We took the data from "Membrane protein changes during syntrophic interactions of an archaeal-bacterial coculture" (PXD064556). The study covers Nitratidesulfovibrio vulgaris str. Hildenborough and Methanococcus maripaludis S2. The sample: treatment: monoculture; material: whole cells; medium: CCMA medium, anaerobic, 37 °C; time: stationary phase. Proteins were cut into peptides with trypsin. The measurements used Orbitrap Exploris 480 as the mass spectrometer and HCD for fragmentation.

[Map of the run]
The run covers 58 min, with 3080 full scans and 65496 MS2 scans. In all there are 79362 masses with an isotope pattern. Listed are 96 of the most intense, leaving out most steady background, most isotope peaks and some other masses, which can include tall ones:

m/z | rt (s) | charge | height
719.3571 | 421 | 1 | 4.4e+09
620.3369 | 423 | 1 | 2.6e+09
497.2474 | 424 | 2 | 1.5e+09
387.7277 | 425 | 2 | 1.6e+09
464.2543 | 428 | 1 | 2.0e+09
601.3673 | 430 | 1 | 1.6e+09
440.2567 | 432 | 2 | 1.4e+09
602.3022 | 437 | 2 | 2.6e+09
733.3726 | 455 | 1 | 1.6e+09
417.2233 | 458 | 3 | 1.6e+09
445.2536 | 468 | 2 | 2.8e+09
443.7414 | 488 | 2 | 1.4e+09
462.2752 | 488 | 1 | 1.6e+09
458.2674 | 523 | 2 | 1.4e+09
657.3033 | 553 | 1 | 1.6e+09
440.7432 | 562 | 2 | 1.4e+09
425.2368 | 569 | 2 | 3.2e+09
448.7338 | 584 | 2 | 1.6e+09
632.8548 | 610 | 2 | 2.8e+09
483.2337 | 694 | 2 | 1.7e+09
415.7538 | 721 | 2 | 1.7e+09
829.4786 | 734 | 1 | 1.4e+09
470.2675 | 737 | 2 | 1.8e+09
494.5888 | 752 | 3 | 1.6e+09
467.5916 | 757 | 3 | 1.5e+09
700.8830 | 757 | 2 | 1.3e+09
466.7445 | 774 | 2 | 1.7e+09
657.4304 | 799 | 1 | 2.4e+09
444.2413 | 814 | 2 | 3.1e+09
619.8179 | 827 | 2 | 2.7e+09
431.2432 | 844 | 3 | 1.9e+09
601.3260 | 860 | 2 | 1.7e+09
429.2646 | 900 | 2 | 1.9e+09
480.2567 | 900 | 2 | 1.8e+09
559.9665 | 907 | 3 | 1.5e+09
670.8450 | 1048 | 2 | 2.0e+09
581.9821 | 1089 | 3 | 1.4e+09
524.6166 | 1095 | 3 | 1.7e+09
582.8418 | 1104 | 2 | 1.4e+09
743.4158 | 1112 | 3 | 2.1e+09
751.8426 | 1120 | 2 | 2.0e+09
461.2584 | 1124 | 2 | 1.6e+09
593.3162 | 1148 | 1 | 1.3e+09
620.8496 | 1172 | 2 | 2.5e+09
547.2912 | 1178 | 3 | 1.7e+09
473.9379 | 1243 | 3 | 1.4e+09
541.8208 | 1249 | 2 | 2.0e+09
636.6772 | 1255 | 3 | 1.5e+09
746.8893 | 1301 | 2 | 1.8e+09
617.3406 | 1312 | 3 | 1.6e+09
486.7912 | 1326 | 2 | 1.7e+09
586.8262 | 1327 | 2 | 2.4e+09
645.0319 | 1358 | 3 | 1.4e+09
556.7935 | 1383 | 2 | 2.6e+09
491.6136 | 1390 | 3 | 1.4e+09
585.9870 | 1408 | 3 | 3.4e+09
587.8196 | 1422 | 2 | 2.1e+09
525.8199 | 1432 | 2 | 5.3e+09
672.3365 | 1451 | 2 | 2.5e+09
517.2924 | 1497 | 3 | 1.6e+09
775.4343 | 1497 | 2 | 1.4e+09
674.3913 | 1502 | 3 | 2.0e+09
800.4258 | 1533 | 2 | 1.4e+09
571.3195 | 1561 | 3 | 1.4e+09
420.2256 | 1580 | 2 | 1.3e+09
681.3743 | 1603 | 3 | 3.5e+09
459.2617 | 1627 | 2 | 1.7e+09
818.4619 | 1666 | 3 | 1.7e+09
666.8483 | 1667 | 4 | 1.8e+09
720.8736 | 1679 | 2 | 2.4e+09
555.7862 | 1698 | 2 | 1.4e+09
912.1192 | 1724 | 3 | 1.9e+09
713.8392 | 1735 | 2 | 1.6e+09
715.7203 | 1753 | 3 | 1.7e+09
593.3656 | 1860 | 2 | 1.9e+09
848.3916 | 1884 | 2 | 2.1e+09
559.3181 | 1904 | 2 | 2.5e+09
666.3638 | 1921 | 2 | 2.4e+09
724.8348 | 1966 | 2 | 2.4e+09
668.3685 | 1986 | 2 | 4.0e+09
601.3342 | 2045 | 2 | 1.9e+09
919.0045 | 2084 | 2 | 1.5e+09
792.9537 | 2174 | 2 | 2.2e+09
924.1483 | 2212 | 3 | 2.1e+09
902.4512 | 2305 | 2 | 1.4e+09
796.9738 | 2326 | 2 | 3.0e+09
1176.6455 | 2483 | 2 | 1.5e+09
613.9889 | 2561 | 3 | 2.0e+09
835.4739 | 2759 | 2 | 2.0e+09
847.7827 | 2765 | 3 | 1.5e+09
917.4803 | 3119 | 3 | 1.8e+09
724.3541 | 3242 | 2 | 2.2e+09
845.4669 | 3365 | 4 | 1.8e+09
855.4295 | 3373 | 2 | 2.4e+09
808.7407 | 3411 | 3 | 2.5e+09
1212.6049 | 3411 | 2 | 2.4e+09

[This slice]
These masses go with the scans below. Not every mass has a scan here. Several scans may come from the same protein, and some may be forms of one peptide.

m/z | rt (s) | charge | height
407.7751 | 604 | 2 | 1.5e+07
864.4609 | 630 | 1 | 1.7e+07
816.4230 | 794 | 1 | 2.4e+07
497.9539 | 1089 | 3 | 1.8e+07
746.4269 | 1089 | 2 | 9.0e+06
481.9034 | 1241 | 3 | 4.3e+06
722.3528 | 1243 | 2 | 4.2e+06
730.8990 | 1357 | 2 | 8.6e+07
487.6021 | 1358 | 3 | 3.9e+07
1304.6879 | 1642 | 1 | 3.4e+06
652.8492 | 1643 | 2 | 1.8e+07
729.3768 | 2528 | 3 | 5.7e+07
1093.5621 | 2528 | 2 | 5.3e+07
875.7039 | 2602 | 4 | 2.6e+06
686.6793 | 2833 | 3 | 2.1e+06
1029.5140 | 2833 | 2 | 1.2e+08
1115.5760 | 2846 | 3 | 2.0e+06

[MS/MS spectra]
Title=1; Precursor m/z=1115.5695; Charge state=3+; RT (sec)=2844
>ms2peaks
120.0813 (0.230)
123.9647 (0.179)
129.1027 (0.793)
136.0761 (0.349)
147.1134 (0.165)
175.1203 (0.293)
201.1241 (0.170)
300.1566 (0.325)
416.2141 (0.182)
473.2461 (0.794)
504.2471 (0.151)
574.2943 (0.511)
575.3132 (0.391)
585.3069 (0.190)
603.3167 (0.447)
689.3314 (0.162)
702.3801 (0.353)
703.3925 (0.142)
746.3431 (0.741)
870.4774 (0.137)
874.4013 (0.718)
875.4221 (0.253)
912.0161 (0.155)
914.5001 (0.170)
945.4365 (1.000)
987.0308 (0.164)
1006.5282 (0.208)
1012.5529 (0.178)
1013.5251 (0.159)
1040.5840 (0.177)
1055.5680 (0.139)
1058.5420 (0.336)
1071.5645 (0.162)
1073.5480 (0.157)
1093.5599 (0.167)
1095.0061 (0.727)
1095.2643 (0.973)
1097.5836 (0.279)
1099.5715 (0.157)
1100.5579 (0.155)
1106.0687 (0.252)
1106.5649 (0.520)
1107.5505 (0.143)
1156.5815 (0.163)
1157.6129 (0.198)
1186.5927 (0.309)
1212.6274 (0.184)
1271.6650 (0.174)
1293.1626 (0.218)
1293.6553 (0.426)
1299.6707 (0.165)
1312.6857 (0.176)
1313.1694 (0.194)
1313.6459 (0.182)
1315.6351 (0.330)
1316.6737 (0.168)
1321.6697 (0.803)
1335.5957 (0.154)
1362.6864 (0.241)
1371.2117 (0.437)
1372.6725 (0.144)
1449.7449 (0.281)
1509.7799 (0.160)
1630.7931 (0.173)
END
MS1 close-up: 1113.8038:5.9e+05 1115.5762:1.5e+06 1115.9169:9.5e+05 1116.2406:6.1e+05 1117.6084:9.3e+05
Interpretation: GEIFGVVGPTGSGKSNLISDIEQLAQGDTPSNR with an M+1 precursor (almost certain)
From: ABC transporter ATPase subunit (MMP0272, Q6M0J8)
Peak assignments: 120.0813 immonium F | 175.1203 y1 | 201.1241 internal-IS | 300.1566 b3 | 473.2461 y4 | 504.2471 b5 | 574.2943 y5 | 585.3069 b6-18 | 603.3167 b6 | 689.3314 y6 | 702.3801 b7 | 746.3431 y7 | 874.4013 y8 | 945.4365 y9 | 1006.5282 b21-17(2+) | 1058.5420 y10 | 1093.5599 y20(2+) | 1156.5815 y22-18(2+) | 1186.5927 y11 | 1293.1626 y25(2+) | 1293.6553 y25(2+)+i | 1299.6707 b26(2+) | 1315.6351 y12 | 1321.6697 y26(2+) | 1362.6864 y27-17(2+) | 1371.2117 y27(2+) | 1630.7931 y15

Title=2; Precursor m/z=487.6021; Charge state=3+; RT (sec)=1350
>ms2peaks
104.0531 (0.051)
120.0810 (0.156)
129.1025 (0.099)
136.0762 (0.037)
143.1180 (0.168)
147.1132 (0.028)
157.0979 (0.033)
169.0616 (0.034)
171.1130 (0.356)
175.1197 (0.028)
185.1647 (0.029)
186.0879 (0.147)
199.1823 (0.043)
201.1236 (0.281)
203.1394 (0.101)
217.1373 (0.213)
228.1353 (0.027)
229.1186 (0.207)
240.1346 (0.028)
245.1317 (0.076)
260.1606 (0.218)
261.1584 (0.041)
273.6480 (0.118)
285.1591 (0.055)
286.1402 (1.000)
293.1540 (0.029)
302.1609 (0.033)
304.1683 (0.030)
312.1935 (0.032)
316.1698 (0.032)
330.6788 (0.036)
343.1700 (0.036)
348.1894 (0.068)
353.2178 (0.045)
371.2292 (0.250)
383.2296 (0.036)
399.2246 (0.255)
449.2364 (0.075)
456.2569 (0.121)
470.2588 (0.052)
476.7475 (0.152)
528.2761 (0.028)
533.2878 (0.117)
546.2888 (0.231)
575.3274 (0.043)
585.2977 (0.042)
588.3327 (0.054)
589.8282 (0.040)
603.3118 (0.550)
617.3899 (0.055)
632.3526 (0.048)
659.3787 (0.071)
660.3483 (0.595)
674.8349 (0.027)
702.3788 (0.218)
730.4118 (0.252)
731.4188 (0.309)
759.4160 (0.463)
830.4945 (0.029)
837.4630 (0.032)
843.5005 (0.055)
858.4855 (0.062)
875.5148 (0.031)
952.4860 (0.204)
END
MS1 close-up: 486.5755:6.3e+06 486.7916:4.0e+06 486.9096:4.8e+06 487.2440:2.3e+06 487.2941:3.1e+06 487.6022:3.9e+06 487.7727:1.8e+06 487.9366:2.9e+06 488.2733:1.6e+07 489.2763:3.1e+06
Interpretation: RGEIFGVVGPTGSGK (almost certain)
From: ABC transporter ATPase subunit (MMP0272, Q6M0J8)
Peak assignments: 120.0810 immonium F | 129.1025 y1-18 | 147.1132 y1 | 273.6480 y6(2+) | 293.1540 y7-18(2+) | 304.1683 internal-FGV | 330.6788 b6(2+) | 343.1700 b3 | 348.1894 y4 | 353.2178 internal-VVGP | 449.2364 y5 | 456.2569 b4 | 528.2761 y6-18 | 546.2888 y6 | 585.2977 y7-18 | 603.3118 y7 | 632.3526 a6 | 660.3483 b6 | 702.3788 y8 | 731.4188 a7 | 759.4160 b7 | 830.4945 a8 | 858.4855 b8

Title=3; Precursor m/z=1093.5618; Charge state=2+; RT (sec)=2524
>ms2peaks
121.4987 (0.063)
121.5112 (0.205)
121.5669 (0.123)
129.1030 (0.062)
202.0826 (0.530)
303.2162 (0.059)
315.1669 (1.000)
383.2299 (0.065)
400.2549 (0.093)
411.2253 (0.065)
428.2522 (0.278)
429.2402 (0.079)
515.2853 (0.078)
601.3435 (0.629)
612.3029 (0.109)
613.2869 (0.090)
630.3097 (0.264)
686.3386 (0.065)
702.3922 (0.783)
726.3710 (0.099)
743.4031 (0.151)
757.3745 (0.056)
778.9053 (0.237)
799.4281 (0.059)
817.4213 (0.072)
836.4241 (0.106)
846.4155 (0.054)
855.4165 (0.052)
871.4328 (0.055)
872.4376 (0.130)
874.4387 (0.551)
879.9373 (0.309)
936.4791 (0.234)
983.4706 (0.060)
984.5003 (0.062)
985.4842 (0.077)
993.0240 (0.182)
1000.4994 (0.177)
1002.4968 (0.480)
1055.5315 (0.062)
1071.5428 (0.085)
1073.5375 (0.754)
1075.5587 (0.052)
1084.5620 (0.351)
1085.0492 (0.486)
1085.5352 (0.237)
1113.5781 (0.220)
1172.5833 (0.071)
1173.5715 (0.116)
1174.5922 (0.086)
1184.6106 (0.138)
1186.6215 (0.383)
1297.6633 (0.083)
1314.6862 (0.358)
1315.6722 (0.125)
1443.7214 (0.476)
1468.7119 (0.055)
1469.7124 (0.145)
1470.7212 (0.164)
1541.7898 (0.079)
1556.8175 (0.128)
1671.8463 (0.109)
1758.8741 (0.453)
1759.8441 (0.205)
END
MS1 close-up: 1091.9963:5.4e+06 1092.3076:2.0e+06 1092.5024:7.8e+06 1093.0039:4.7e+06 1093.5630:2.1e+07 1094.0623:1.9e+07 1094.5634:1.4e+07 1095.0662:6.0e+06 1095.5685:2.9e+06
Interpretation: SNLISDIEQLAQGDTPSNRK (almost certain)
From: ABC transporter ATPase subunit (MMP0272, Q6M0J8)
Peak assignments: 129.1030 y1-18 | 202.0826 b2 | 303.2162 y2 | 315.1669 b3 | 400.2549 a4 | 411.2253 b4-17 | 428.2522 b4 | 515.2853 b5 | 601.3435 y5 | 612.3029 b6-18 | 613.2869 b6-17 | 630.3097 b6 | 702.3922 y6 | 726.3710 b7-17 | 743.4031 b7 | 778.9053 y14(2+) | 817.4213 y7 | 836.4241 y15(2+) | 855.4165 b8-17 | 871.4328 y16-17(2+) | 872.4376 b8 | 874.4387 y8 | 879.9373 y16(2+) | 936.4791 y17(2+) | 983.4706 b9-17 | 984.5003 y9-18 | 985.4842 y9-17 | 993.0240 y18(2+) | 1000.4994 b9 | 1002.4968 y9 | 1055.5315 y10-18 | 1073.5375 y10 | 1084.5620 precursor-18(2+) | 1085.0492 precursor-17(2+) | 1113.5781 b10 | 1184.6106 b11 | 1186.6215 y11 | 1297.6633 y12-17 | 1314.6862 y12 | 1443.7214 y13 | 1556.8175 y14 | 1671.8463 y15 | 1758.8741 y16

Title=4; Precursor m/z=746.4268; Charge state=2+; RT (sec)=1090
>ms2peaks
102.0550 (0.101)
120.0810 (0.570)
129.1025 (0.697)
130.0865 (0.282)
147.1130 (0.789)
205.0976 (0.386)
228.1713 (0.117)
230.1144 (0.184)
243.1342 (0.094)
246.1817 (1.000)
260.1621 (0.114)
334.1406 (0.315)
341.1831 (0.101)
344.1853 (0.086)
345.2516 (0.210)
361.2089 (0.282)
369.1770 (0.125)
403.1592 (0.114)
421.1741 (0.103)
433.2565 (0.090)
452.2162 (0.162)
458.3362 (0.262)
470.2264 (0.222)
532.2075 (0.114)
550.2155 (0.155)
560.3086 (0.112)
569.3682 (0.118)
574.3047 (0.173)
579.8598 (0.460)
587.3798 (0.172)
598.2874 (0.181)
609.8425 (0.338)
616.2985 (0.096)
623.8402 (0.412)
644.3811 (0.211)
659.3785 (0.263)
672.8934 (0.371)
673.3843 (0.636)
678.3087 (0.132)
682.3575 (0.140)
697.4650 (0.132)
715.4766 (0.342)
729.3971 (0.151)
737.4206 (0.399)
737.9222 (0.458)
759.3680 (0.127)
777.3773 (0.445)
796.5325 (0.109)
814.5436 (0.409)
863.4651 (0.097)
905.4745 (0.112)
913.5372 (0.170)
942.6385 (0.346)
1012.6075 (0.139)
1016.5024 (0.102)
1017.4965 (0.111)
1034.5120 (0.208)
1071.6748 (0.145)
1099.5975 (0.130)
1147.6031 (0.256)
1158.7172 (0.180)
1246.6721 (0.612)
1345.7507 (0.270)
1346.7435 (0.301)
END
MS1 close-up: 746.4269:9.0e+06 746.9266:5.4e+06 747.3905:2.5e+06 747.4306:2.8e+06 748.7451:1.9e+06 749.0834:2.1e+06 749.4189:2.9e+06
Interpretation: FGESEKVKELVVK (almost certain)
From: ABC transporter ATPase subunit (MMP0272, Q6M0J8)
Peak assignments: 102.0550 immonium E | 120.0810 immonium F | 129.1025 y1-18 | 130.0865 y1-17 | 147.1130 y1 | 205.0976 b2 | 228.1713 y2-18 | 243.1342 internal-EL | 246.1817 y2 | 334.1406 b3 | 345.2516 y3 | 403.1592 b4-18 | 421.1741 b4 | 458.3362 y4 | 532.2075 b5-18 | 550.2155 b5 | 569.3682 y5-18 | 574.3047 b10(2+) | 579.8598 y10(2+) | 587.3798 y5 | 623.8402 b11(2+) | 644.3811 y11(2+) | 672.8934 y12(2+) | 678.3087 b6 | 697.4650 y6-18 | 715.4766 y6 | 737.4206 precursor-18(2+) | 737.9222 precursor-18(2+)+i | 759.3680 b7-18 | 777.3773 b7 | 796.5325 y7-18 | 814.5436 y7 | 905.4745 b8 | 942.6385 y8 | 1016.5024 b9-18 | 1017.4965 b9-17 | 1034.5120 b9 | 1071.6748 y9 | 1147.6031 b10 | 1158.7172 y10 | 1246.6721 b11 | 1345.7507 b12 | 1346.7435 b12+i

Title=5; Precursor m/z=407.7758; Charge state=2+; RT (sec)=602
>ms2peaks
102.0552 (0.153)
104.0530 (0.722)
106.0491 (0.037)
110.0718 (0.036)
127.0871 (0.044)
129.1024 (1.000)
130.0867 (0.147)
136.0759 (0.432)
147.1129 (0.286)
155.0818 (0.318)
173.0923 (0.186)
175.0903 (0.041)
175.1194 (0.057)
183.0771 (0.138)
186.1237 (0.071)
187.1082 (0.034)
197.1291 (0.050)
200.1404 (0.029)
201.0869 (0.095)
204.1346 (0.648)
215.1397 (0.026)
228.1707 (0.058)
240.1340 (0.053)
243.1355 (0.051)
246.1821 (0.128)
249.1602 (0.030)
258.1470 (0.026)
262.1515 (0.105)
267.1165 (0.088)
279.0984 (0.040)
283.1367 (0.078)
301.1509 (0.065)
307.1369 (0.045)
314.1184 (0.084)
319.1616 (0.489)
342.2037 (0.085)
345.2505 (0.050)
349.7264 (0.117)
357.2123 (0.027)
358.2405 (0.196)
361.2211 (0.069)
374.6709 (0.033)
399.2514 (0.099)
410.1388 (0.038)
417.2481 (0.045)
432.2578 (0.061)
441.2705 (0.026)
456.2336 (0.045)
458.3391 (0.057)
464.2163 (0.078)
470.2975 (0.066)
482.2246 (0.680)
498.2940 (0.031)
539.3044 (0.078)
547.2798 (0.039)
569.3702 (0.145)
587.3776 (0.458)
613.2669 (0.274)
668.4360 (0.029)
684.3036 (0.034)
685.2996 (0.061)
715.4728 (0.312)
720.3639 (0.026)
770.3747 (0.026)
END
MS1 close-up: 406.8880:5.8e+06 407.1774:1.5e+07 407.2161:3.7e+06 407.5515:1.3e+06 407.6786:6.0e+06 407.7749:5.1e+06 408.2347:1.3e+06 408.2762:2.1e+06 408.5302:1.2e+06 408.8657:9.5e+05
Compared with scan 4, this peptide measures about 677.30 Da lighter. Shared peaks include that scan's y1, y2, y3, y4, y5 and y6. Shifted by that mass: that scan's b8 to 228.1707 (b2 here), b9 to 357.2123 (b3 here), b10 to 470.2975 (b4 here), b11 to 569.3702 (b5 here), b12 to 668.4360 (b6 here).
Interpretation: VKELVVK (almost certain)
From: ABC transporter ATPase subunit (MMP0272, Q6M0J8)
Peak assignments: 102.0552 immonium E | 129.1024 y1-18 | 130.0867 y1-17 | 147.1129 y1 | 228.1707 b2 | 246.1821 y2 | 342.2037 internal-ELV | 345.2505 y3 | 349.7264 y6-17(2+) | 357.2123 b3 | 358.2405 y6(2+) | 441.2705 internal-ELVV | 458.3391 y4 | 470.2975 b4 | 569.3702 b5 | 587.3776 y5 | 668.4360 b6 | 715.4728 y6
Probable co-eluting peptide: EAMYDGK, charge 2, m/z 407.18; its peaks: 201.0869 b2 | 204.1346 y2 | 319.1616 y3 | 482.2246 y4 | 613.2669 y5 | 684.3036 y6

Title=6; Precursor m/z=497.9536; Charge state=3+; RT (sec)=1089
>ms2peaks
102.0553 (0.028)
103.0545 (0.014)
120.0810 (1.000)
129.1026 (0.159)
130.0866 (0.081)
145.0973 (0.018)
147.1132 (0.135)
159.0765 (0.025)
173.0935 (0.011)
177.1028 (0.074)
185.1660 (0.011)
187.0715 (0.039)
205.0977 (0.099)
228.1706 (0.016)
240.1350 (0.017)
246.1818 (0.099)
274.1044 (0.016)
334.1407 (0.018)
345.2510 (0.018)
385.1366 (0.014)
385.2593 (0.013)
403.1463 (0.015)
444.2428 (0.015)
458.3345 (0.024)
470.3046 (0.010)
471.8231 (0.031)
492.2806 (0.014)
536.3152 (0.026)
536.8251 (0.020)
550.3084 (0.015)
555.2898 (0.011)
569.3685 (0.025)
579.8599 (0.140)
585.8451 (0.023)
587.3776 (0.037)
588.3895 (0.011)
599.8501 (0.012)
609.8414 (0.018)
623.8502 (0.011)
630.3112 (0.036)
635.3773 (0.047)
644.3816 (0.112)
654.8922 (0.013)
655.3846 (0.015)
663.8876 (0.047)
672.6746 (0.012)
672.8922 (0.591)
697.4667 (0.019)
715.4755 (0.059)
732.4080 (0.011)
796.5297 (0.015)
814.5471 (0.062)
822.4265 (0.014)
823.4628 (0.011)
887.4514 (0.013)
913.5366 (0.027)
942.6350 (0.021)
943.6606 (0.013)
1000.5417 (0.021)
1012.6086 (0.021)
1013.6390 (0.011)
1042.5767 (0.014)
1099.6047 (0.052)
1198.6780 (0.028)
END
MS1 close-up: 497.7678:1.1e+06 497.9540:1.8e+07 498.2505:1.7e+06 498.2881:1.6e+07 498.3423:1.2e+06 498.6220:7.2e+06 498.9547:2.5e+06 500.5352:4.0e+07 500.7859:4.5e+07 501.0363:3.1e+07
Same neutral mass as scan 4, in a different charge state and at about the same time. The peaks in common include that scan's y4, y5, y6, y7, y8, y10(2+), y11(2+) and y12(2+).
Interpretation: FGESEKVKELVVK (almost certain)
From: ABC transporter ATPase subunit (MMP0272, Q6M0J8)
Peak assignments: 102.0553 immonium E | 120.0810 immonium F | 129.1026 y1-18 | 130.0866 y1-17 | 147.1132 y1 | 159.0765 internal-GE-28 | 177.1028 a2 | 187.0715 internal-GE | 205.0977 b2 | 228.1706 y2-18 | 246.1818 y2 | 274.1044 internal-GES | 334.1407 b3 | 345.2510 y3 | 403.1463 internal-GESE | 458.3345 y4 | 471.8231 y8(2+) | 492.2806 precursor-17(3+) | 569.3685 y5-18 | 579.8599 y10(2+) | 587.3776 y5 | 635.3773 y11-18(2+) | 644.3816 y11(2+) | 663.8876 y12-18(2+) | 672.8922 y12(2+) | 697.4667 y6-18 | 715.4755 y6 | 796.5297 y7-18 | 814.5471 y7 | 942.6350 y8

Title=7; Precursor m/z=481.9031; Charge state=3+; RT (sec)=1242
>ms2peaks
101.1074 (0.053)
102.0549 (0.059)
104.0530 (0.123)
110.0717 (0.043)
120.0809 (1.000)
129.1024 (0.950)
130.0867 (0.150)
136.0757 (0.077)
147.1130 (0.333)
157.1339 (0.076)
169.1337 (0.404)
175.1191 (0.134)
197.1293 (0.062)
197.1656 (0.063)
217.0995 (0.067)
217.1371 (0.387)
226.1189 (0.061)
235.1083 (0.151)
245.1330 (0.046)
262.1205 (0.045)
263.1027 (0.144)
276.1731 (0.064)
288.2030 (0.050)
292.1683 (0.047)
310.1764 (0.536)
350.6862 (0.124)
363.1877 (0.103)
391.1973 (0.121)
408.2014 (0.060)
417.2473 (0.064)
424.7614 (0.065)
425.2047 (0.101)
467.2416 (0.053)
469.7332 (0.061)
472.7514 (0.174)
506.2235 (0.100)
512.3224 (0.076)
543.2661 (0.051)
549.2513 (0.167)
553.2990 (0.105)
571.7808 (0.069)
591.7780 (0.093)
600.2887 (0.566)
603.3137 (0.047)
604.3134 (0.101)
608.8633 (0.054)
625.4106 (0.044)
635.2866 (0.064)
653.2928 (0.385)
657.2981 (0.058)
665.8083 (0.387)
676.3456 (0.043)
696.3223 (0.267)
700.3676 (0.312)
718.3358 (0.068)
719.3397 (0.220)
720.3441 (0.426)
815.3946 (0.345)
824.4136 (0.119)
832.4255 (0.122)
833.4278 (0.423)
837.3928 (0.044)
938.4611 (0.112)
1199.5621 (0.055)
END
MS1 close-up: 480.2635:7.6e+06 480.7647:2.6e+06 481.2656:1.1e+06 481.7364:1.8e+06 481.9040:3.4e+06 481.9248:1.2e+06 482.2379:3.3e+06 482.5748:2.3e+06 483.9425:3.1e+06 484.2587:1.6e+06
Interpretation: IMGGFNKFGESEK (almost certain)
From: ABC transporter ATPase subunit (MMP0272, Q6M0J8)
Peak assignments: 101.1074 immonium K | 102.0549 immonium E | 104.0530 immonium M | 120.0809 immonium F | 129.1024 y1-18 | 130.0867 y1-17 | 147.1130 y1 | 217.1371 a2 | 245.1330 b2 | 262.1205 internal-GGF | 363.1877 y3 | 469.7332 y8(2+) | 543.2661 y9(2+) | 549.2513 y5 | 571.7808 y10(2+) | 591.7780 y11-17(2+) | 600.2887 y11(2+) | 657.2981 y12-17(2+) | 665.8083 y12(2+) | 696.3223 y6 | 824.4136 y7 | 938.4611 y8 | 1199.5621 y11

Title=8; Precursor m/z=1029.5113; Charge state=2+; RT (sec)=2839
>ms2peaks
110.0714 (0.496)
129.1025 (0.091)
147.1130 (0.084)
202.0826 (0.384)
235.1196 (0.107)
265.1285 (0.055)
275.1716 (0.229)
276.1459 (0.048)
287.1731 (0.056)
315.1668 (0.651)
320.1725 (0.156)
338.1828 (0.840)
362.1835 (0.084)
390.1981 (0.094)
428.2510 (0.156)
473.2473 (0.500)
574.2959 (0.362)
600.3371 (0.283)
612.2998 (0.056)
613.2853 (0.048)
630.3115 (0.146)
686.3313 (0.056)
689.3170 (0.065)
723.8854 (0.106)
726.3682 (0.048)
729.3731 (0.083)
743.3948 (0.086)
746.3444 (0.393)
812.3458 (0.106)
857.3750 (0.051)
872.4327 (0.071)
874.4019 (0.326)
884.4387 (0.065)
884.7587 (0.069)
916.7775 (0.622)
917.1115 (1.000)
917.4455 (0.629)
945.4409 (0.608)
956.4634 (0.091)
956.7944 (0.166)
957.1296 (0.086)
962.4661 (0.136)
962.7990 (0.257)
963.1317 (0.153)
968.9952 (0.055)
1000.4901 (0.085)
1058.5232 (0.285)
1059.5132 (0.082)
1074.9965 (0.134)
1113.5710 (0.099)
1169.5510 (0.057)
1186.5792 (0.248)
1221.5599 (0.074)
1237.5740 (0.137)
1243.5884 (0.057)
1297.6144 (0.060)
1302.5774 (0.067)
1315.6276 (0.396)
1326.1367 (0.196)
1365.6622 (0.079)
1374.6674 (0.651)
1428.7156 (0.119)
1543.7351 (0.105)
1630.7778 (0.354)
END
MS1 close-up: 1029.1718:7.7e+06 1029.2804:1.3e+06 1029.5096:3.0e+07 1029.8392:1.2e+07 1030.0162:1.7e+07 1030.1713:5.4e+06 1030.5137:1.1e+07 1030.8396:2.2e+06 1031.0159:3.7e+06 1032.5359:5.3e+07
Relative to scan 3, the neutral mass is about 128.10 Da lighter. Shared peaks include scan 3's b2, b3, b4, b6, b7, b8, b9 and b10. Shifted by that mass: that scan's y5 to 473.2473 (y4 here), y6 to 574.2959 (y5 here), y7 to 689.3170 (y6 here), y8 to 746.3444 (y7 here), y9 to 874.4019 (y8 here).
Interpretation: SNLISDIEQLAQGDTPSNR (almost certain)
From: ABC transporter ATPase subunit (MMP0272, Q6M0J8)
Peak assignments: 202.0826 b2 | 287.1731 a3 | 315.1668 b3 | 428.2510 b4 | 473.2473 y4 | 574.2959 y5 | 612.2998 b6-18 | 613.2853 b6-17 | 630.3115 b6 | 689.3170 y6 | 726.3682 b7-17 | 743.3948 b7 | 746.3444 y7 | 857.3750 y8-17 | 872.4327 b8 | 874.4019 y8 | 945.4409 y9 | 1000.4901 b9 | 1058.5232 y10 | 1113.5710 b10 | 1169.5510 y11-17 | 1186.5792 y11 | 1297.6144 y12-18 | 1315.6276 y12 | 1428.7156 y13 | 1543.7351 y14 | 1630.7778 y15

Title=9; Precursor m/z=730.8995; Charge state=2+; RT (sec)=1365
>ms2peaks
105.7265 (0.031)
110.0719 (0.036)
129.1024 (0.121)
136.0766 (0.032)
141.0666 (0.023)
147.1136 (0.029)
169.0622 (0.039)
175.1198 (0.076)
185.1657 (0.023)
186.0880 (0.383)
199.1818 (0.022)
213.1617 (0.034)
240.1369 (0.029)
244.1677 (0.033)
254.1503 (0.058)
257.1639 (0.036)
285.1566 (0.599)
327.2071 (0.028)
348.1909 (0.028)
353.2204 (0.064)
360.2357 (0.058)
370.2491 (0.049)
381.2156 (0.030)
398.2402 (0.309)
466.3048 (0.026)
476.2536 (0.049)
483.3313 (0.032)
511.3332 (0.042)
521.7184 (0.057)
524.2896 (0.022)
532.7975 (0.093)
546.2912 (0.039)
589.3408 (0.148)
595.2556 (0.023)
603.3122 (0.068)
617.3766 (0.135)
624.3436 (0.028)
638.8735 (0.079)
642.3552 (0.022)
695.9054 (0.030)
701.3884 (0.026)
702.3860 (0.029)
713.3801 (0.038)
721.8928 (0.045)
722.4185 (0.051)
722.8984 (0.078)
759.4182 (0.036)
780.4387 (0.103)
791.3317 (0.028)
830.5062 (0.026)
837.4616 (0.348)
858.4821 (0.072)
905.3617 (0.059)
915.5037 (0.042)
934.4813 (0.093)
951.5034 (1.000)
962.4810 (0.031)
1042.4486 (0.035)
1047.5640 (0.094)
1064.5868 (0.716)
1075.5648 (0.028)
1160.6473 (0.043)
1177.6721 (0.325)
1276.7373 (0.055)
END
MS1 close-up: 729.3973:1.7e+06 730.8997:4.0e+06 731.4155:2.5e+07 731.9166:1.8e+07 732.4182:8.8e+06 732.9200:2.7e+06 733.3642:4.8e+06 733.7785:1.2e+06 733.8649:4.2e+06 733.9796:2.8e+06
Same neutral mass as scan 2, at another charge and at about the same time. Recurring here: scan 2's b7, b8, y1, y4, y6, y7 and y8.
Interpretation: RGEIFGVVGPTGSGK (highly likely)
From: ABC transporter ATPase subunit (MMP0272, Q6M0J8)
Peak assignments: 129.1024 y1-18 | 147.1136 y1 | 348.1909 y4 | 546.2912 y6 | 603.3122 y7 | 624.3436 y13(2+) | 702.3860 y8 | 721.8928 precursor-18(2+) | 759.4182 b7 | 858.4821 b8 | 915.5037 b9
Probable co-eluting peptide: ANVLINGYGSIGKR, charge 2, m/z 731.41; its peaks: 175.1198 y1 | 186.0880 b2 | 285.1566 b3 | 360.2357 y3 | 398.2402 b4 | 617.3766 y6 | 780.4387 y7 | 837.4616 y8 | 951.5034 y9 | 1064.5868 y10 | 1177.6721 y11 | 1276.7373 y12

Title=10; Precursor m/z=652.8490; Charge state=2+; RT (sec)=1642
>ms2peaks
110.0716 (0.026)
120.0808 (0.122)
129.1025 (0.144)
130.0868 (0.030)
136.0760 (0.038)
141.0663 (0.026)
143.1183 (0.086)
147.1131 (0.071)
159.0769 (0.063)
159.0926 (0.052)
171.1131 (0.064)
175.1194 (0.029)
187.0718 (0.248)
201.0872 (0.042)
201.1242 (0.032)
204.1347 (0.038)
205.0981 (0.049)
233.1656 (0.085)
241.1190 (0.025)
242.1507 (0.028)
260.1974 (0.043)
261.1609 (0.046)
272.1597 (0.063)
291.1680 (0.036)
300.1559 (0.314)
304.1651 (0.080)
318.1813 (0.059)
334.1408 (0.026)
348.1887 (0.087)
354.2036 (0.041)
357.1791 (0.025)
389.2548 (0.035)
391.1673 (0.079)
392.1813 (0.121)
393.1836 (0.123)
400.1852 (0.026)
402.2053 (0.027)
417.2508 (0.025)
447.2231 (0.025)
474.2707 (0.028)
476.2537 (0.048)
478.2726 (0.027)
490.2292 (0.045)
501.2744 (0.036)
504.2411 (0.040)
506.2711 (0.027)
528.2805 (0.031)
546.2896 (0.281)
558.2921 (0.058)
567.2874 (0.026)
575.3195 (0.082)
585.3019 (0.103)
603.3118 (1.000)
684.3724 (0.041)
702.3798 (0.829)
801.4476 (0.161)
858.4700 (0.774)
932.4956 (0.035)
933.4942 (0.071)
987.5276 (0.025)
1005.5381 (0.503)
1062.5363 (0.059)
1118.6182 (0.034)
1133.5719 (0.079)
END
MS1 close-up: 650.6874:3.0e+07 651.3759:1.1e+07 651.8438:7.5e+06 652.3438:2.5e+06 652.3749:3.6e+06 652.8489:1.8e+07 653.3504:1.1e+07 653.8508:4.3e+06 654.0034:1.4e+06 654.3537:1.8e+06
Against scan 9, this peptide measures about 156.10 Da lighter. Recurring here: that scan's y1, y4 and y6. Moved by the same mass: scan 9's b7 to 603.3118 (b6 here), b8 to 702.3798 (b7 here).
Interpretation: GEIFGVVGPTGSGK (almost certain)
From: ABC transporter ATPase subunit (MMP0272, Q6M0J8)
Peak assignments: 120.0808 immonium F | 129.1025 y1-18 | 130.0868 y1-17 | 147.1131 y1 | 159.0769 a2 | 187.0718 b2 | 204.1347 y2 | 205.0981 internal-FG | 233.1656 internal-IF-28 | 261.1609 internal-IF | 272.1597 a3 | 291.1680 y3 | 300.1559 b3 | 304.1651 internal-FGV | 318.1813 internal-IFG | 348.1887 y4 | 400.1852 internal-PTGSG | 417.2508 internal-IFGV | 447.2231 b4 | 476.2537 a5 | 504.2411 b5 | 528.2805 y6-18 | 546.2896 y6 | 575.3195 a6 | 585.3019 b6-18 | 603.3118 b6 | 684.3724 b7-18 | 702.3798 b7 | 801.4476 y9 | 858.4700 y10 | 987.5276 y11-18 | 1005.5381 y11 | 1118.6182 y12

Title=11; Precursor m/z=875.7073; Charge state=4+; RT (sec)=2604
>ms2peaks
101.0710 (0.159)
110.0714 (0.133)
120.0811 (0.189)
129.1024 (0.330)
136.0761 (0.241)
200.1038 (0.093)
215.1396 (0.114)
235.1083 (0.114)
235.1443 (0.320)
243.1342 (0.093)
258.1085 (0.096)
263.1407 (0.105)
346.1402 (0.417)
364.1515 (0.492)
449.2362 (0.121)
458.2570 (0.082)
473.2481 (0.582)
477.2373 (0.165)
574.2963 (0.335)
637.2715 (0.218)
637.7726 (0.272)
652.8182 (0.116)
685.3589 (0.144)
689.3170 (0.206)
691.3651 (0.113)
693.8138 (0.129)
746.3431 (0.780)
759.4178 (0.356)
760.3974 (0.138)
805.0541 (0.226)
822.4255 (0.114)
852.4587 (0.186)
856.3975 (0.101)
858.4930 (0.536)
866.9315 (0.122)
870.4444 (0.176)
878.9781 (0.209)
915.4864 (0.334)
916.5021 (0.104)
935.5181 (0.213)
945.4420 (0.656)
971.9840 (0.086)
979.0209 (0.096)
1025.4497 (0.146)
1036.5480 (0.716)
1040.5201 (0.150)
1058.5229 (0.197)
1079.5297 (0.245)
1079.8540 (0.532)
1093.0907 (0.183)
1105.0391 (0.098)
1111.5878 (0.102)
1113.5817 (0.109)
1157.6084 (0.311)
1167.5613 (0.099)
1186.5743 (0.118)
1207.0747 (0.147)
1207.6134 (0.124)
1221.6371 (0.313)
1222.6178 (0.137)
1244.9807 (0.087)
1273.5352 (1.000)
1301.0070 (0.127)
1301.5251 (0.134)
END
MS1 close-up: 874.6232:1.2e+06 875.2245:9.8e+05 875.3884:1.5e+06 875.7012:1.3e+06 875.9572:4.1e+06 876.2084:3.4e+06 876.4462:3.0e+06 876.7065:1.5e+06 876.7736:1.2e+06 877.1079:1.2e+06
Compared with scan 8, this peptide measures about 1441.79 Da heavier. Shared peaks include scan 8's y4, y5, y6, y7, y9, y10 and y11.
Interpretation: RGEIFGVVGPTGSGKSNLISDIEQLAQGDTPSNR (highly likely)
From: ABC transporter ATPase subunit (MMP0272, Q6M0J8)
Peak assignments: 101.0710 immonium Q | 120.0811 immonium F | 200.1038 internal-AQ | 215.1396 internal-EI-28 | 243.1342 internal-EI | 258.1085 internal-EQ | 458.2570 b9(2+) | 473.2481 y4 | 574.2963 y5 | 689.3170 y6 | 691.3651 b21(3+) | 746.3431 y7 | 759.4178 b7 | 822.4255 b17(2+) | 852.4587 b25(3+) | 856.3975 y8-18 | 858.4930 b8 | 870.4444 b18-17(2+) | 878.9781 b18(2+) | 935.5181 b19(2+) | 945.4420 y9 | 979.0209 b20(2+) | 1036.5480 b21(2+) | 1040.5201 y10-18 | 1058.5229 y10 | 1093.0907 b22(2+) | 1157.6084 b23(2+) | 1186.5743 y11 | 1221.6371 b24(2+)

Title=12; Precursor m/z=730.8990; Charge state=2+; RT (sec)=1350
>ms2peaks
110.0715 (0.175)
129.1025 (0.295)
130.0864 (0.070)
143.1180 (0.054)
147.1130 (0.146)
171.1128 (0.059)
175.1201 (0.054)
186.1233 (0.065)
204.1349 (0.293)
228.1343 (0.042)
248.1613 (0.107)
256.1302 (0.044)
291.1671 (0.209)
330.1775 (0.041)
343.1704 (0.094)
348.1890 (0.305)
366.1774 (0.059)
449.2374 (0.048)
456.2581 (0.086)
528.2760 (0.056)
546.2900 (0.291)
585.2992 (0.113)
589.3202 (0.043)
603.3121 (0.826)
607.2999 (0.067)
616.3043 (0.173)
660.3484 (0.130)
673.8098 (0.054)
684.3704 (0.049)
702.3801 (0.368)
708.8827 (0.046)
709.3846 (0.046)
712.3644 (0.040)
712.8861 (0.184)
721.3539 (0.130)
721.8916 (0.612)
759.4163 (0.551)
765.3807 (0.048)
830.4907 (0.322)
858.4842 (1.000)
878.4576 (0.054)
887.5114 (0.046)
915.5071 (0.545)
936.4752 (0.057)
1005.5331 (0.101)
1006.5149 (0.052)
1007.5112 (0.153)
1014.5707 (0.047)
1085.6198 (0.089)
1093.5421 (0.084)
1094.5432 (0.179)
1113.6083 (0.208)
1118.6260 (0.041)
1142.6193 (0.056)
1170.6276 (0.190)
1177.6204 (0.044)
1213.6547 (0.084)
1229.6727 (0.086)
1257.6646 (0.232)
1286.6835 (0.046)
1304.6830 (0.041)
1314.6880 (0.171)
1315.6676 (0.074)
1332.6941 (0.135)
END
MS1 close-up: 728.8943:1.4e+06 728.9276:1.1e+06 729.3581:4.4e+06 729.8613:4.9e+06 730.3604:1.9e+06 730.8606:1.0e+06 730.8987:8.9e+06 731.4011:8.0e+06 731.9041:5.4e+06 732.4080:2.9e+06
The same precursor as scan 9 and at about the same time. Shared peaks include that scan's b7, b8, b9, y1, y4, y6, y7 and y8.
Interpretation: RGEIFGVVGPTGSGK (highly likely)
From: ABC transporter ATPase subunit (MMP0272, Q6M0J8)
Peak assignments: 129.1025 y1-18 | 130.0864 y1-17 | 147.1130 y1 | 186.1233 y2-18 | 204.1349 y2 | 256.1302 internal-GPT | 291.1671 y3 | 330.1775 y4-18 | 343.1704 b3 | 348.1890 y4 | 449.2374 y5 | 456.2581 b4 | 528.2760 y6-18 | 546.2900 y6 | 585.2992 y7-18 | 603.3121 y7 | 660.3484 b6 | 684.3704 y8-18 | 702.3801 y8 | 721.8916 precursor-18(2+) | 759.4163 b7 | 830.4907 a8 | 858.4842 b8 | 887.5114 a9 | 915.5071 b9 | 1005.5331 y11 | 1085.6198 a11 | 1113.6083 b11 | 1118.6260 y12 | 1170.6276 b12 | 1229.6727 a13 | 1257.6646 b13 | 1286.6835 y14-18 | 1304.6830 y14 | 1314.6880 b14

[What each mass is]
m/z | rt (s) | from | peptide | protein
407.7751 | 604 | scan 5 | VKELVVK | ABC transporter ATPase subunit (Q6M0J8)
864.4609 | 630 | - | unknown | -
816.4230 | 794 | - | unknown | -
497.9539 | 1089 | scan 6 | FGESEKVKELVVK | ABC transporter ATPase subunit (Q6M0J8)
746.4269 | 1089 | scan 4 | FGESEKVKELVVK | ABC transporter ATPase subunit (Q6M0J8)
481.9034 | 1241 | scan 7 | IMGGFNKFGESEK | ABC transporter ATPase subunit (Q6M0J8)
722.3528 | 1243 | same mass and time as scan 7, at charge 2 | IMGGFNKFGESEK | ABC transporter ATPase subunit (Q6M0J8)
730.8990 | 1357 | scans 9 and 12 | RGEIFGVVGPTGSGK | ABC transporter ATPase subunit (Q6M0J8)
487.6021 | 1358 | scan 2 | RGEIFGVVGPTGSGK | ABC transporter ATPase subunit (Q6M0J8)
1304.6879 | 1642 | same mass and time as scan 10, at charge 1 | GEIFGVVGPTGSGK | ABC transporter ATPase subunit (Q6M0J8)
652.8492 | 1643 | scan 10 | GEIFGVVGPTGSGK | ABC transporter ATPase subunit (Q6M0J8)
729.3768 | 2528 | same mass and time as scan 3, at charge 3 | SNLISDIEQLAQGDTPSNRK | ABC transporter ATPase subunit (Q6M0J8)
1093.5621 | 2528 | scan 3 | SNLISDIEQLAQGDTPSNRK | ABC transporter ATPase subunit (Q6M0J8)
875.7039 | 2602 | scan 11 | RGEIFGVVGPTGSGKSNLISDIEQLAQGDTPSNR | ABC transporter ATPase subunit (Q6M0J8)
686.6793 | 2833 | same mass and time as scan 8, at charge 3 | SNLISDIEQLAQGDTPSNR | ABC transporter ATPase subunit (Q6M0J8)
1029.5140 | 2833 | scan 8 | SNLISDIEQLAQGDTPSNR | ABC transporter ATPase subunit (Q6M0J8)
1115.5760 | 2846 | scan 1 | GEIFGVVGPTGSGKSNLISDIEQLAQGDTPSNR with an M+1 precursor | ABC transporter ATPase subunit (Q6M0J8)

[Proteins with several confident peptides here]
- Scans 1, 2, 3, 4, 5, 6, 7, 8, 9, 10, 11 and 12: 9 peptides of ABC transporter ATPase subunit (MMP0272, Q6M0J8). These scans cover residues 8-62 of its 263 residues.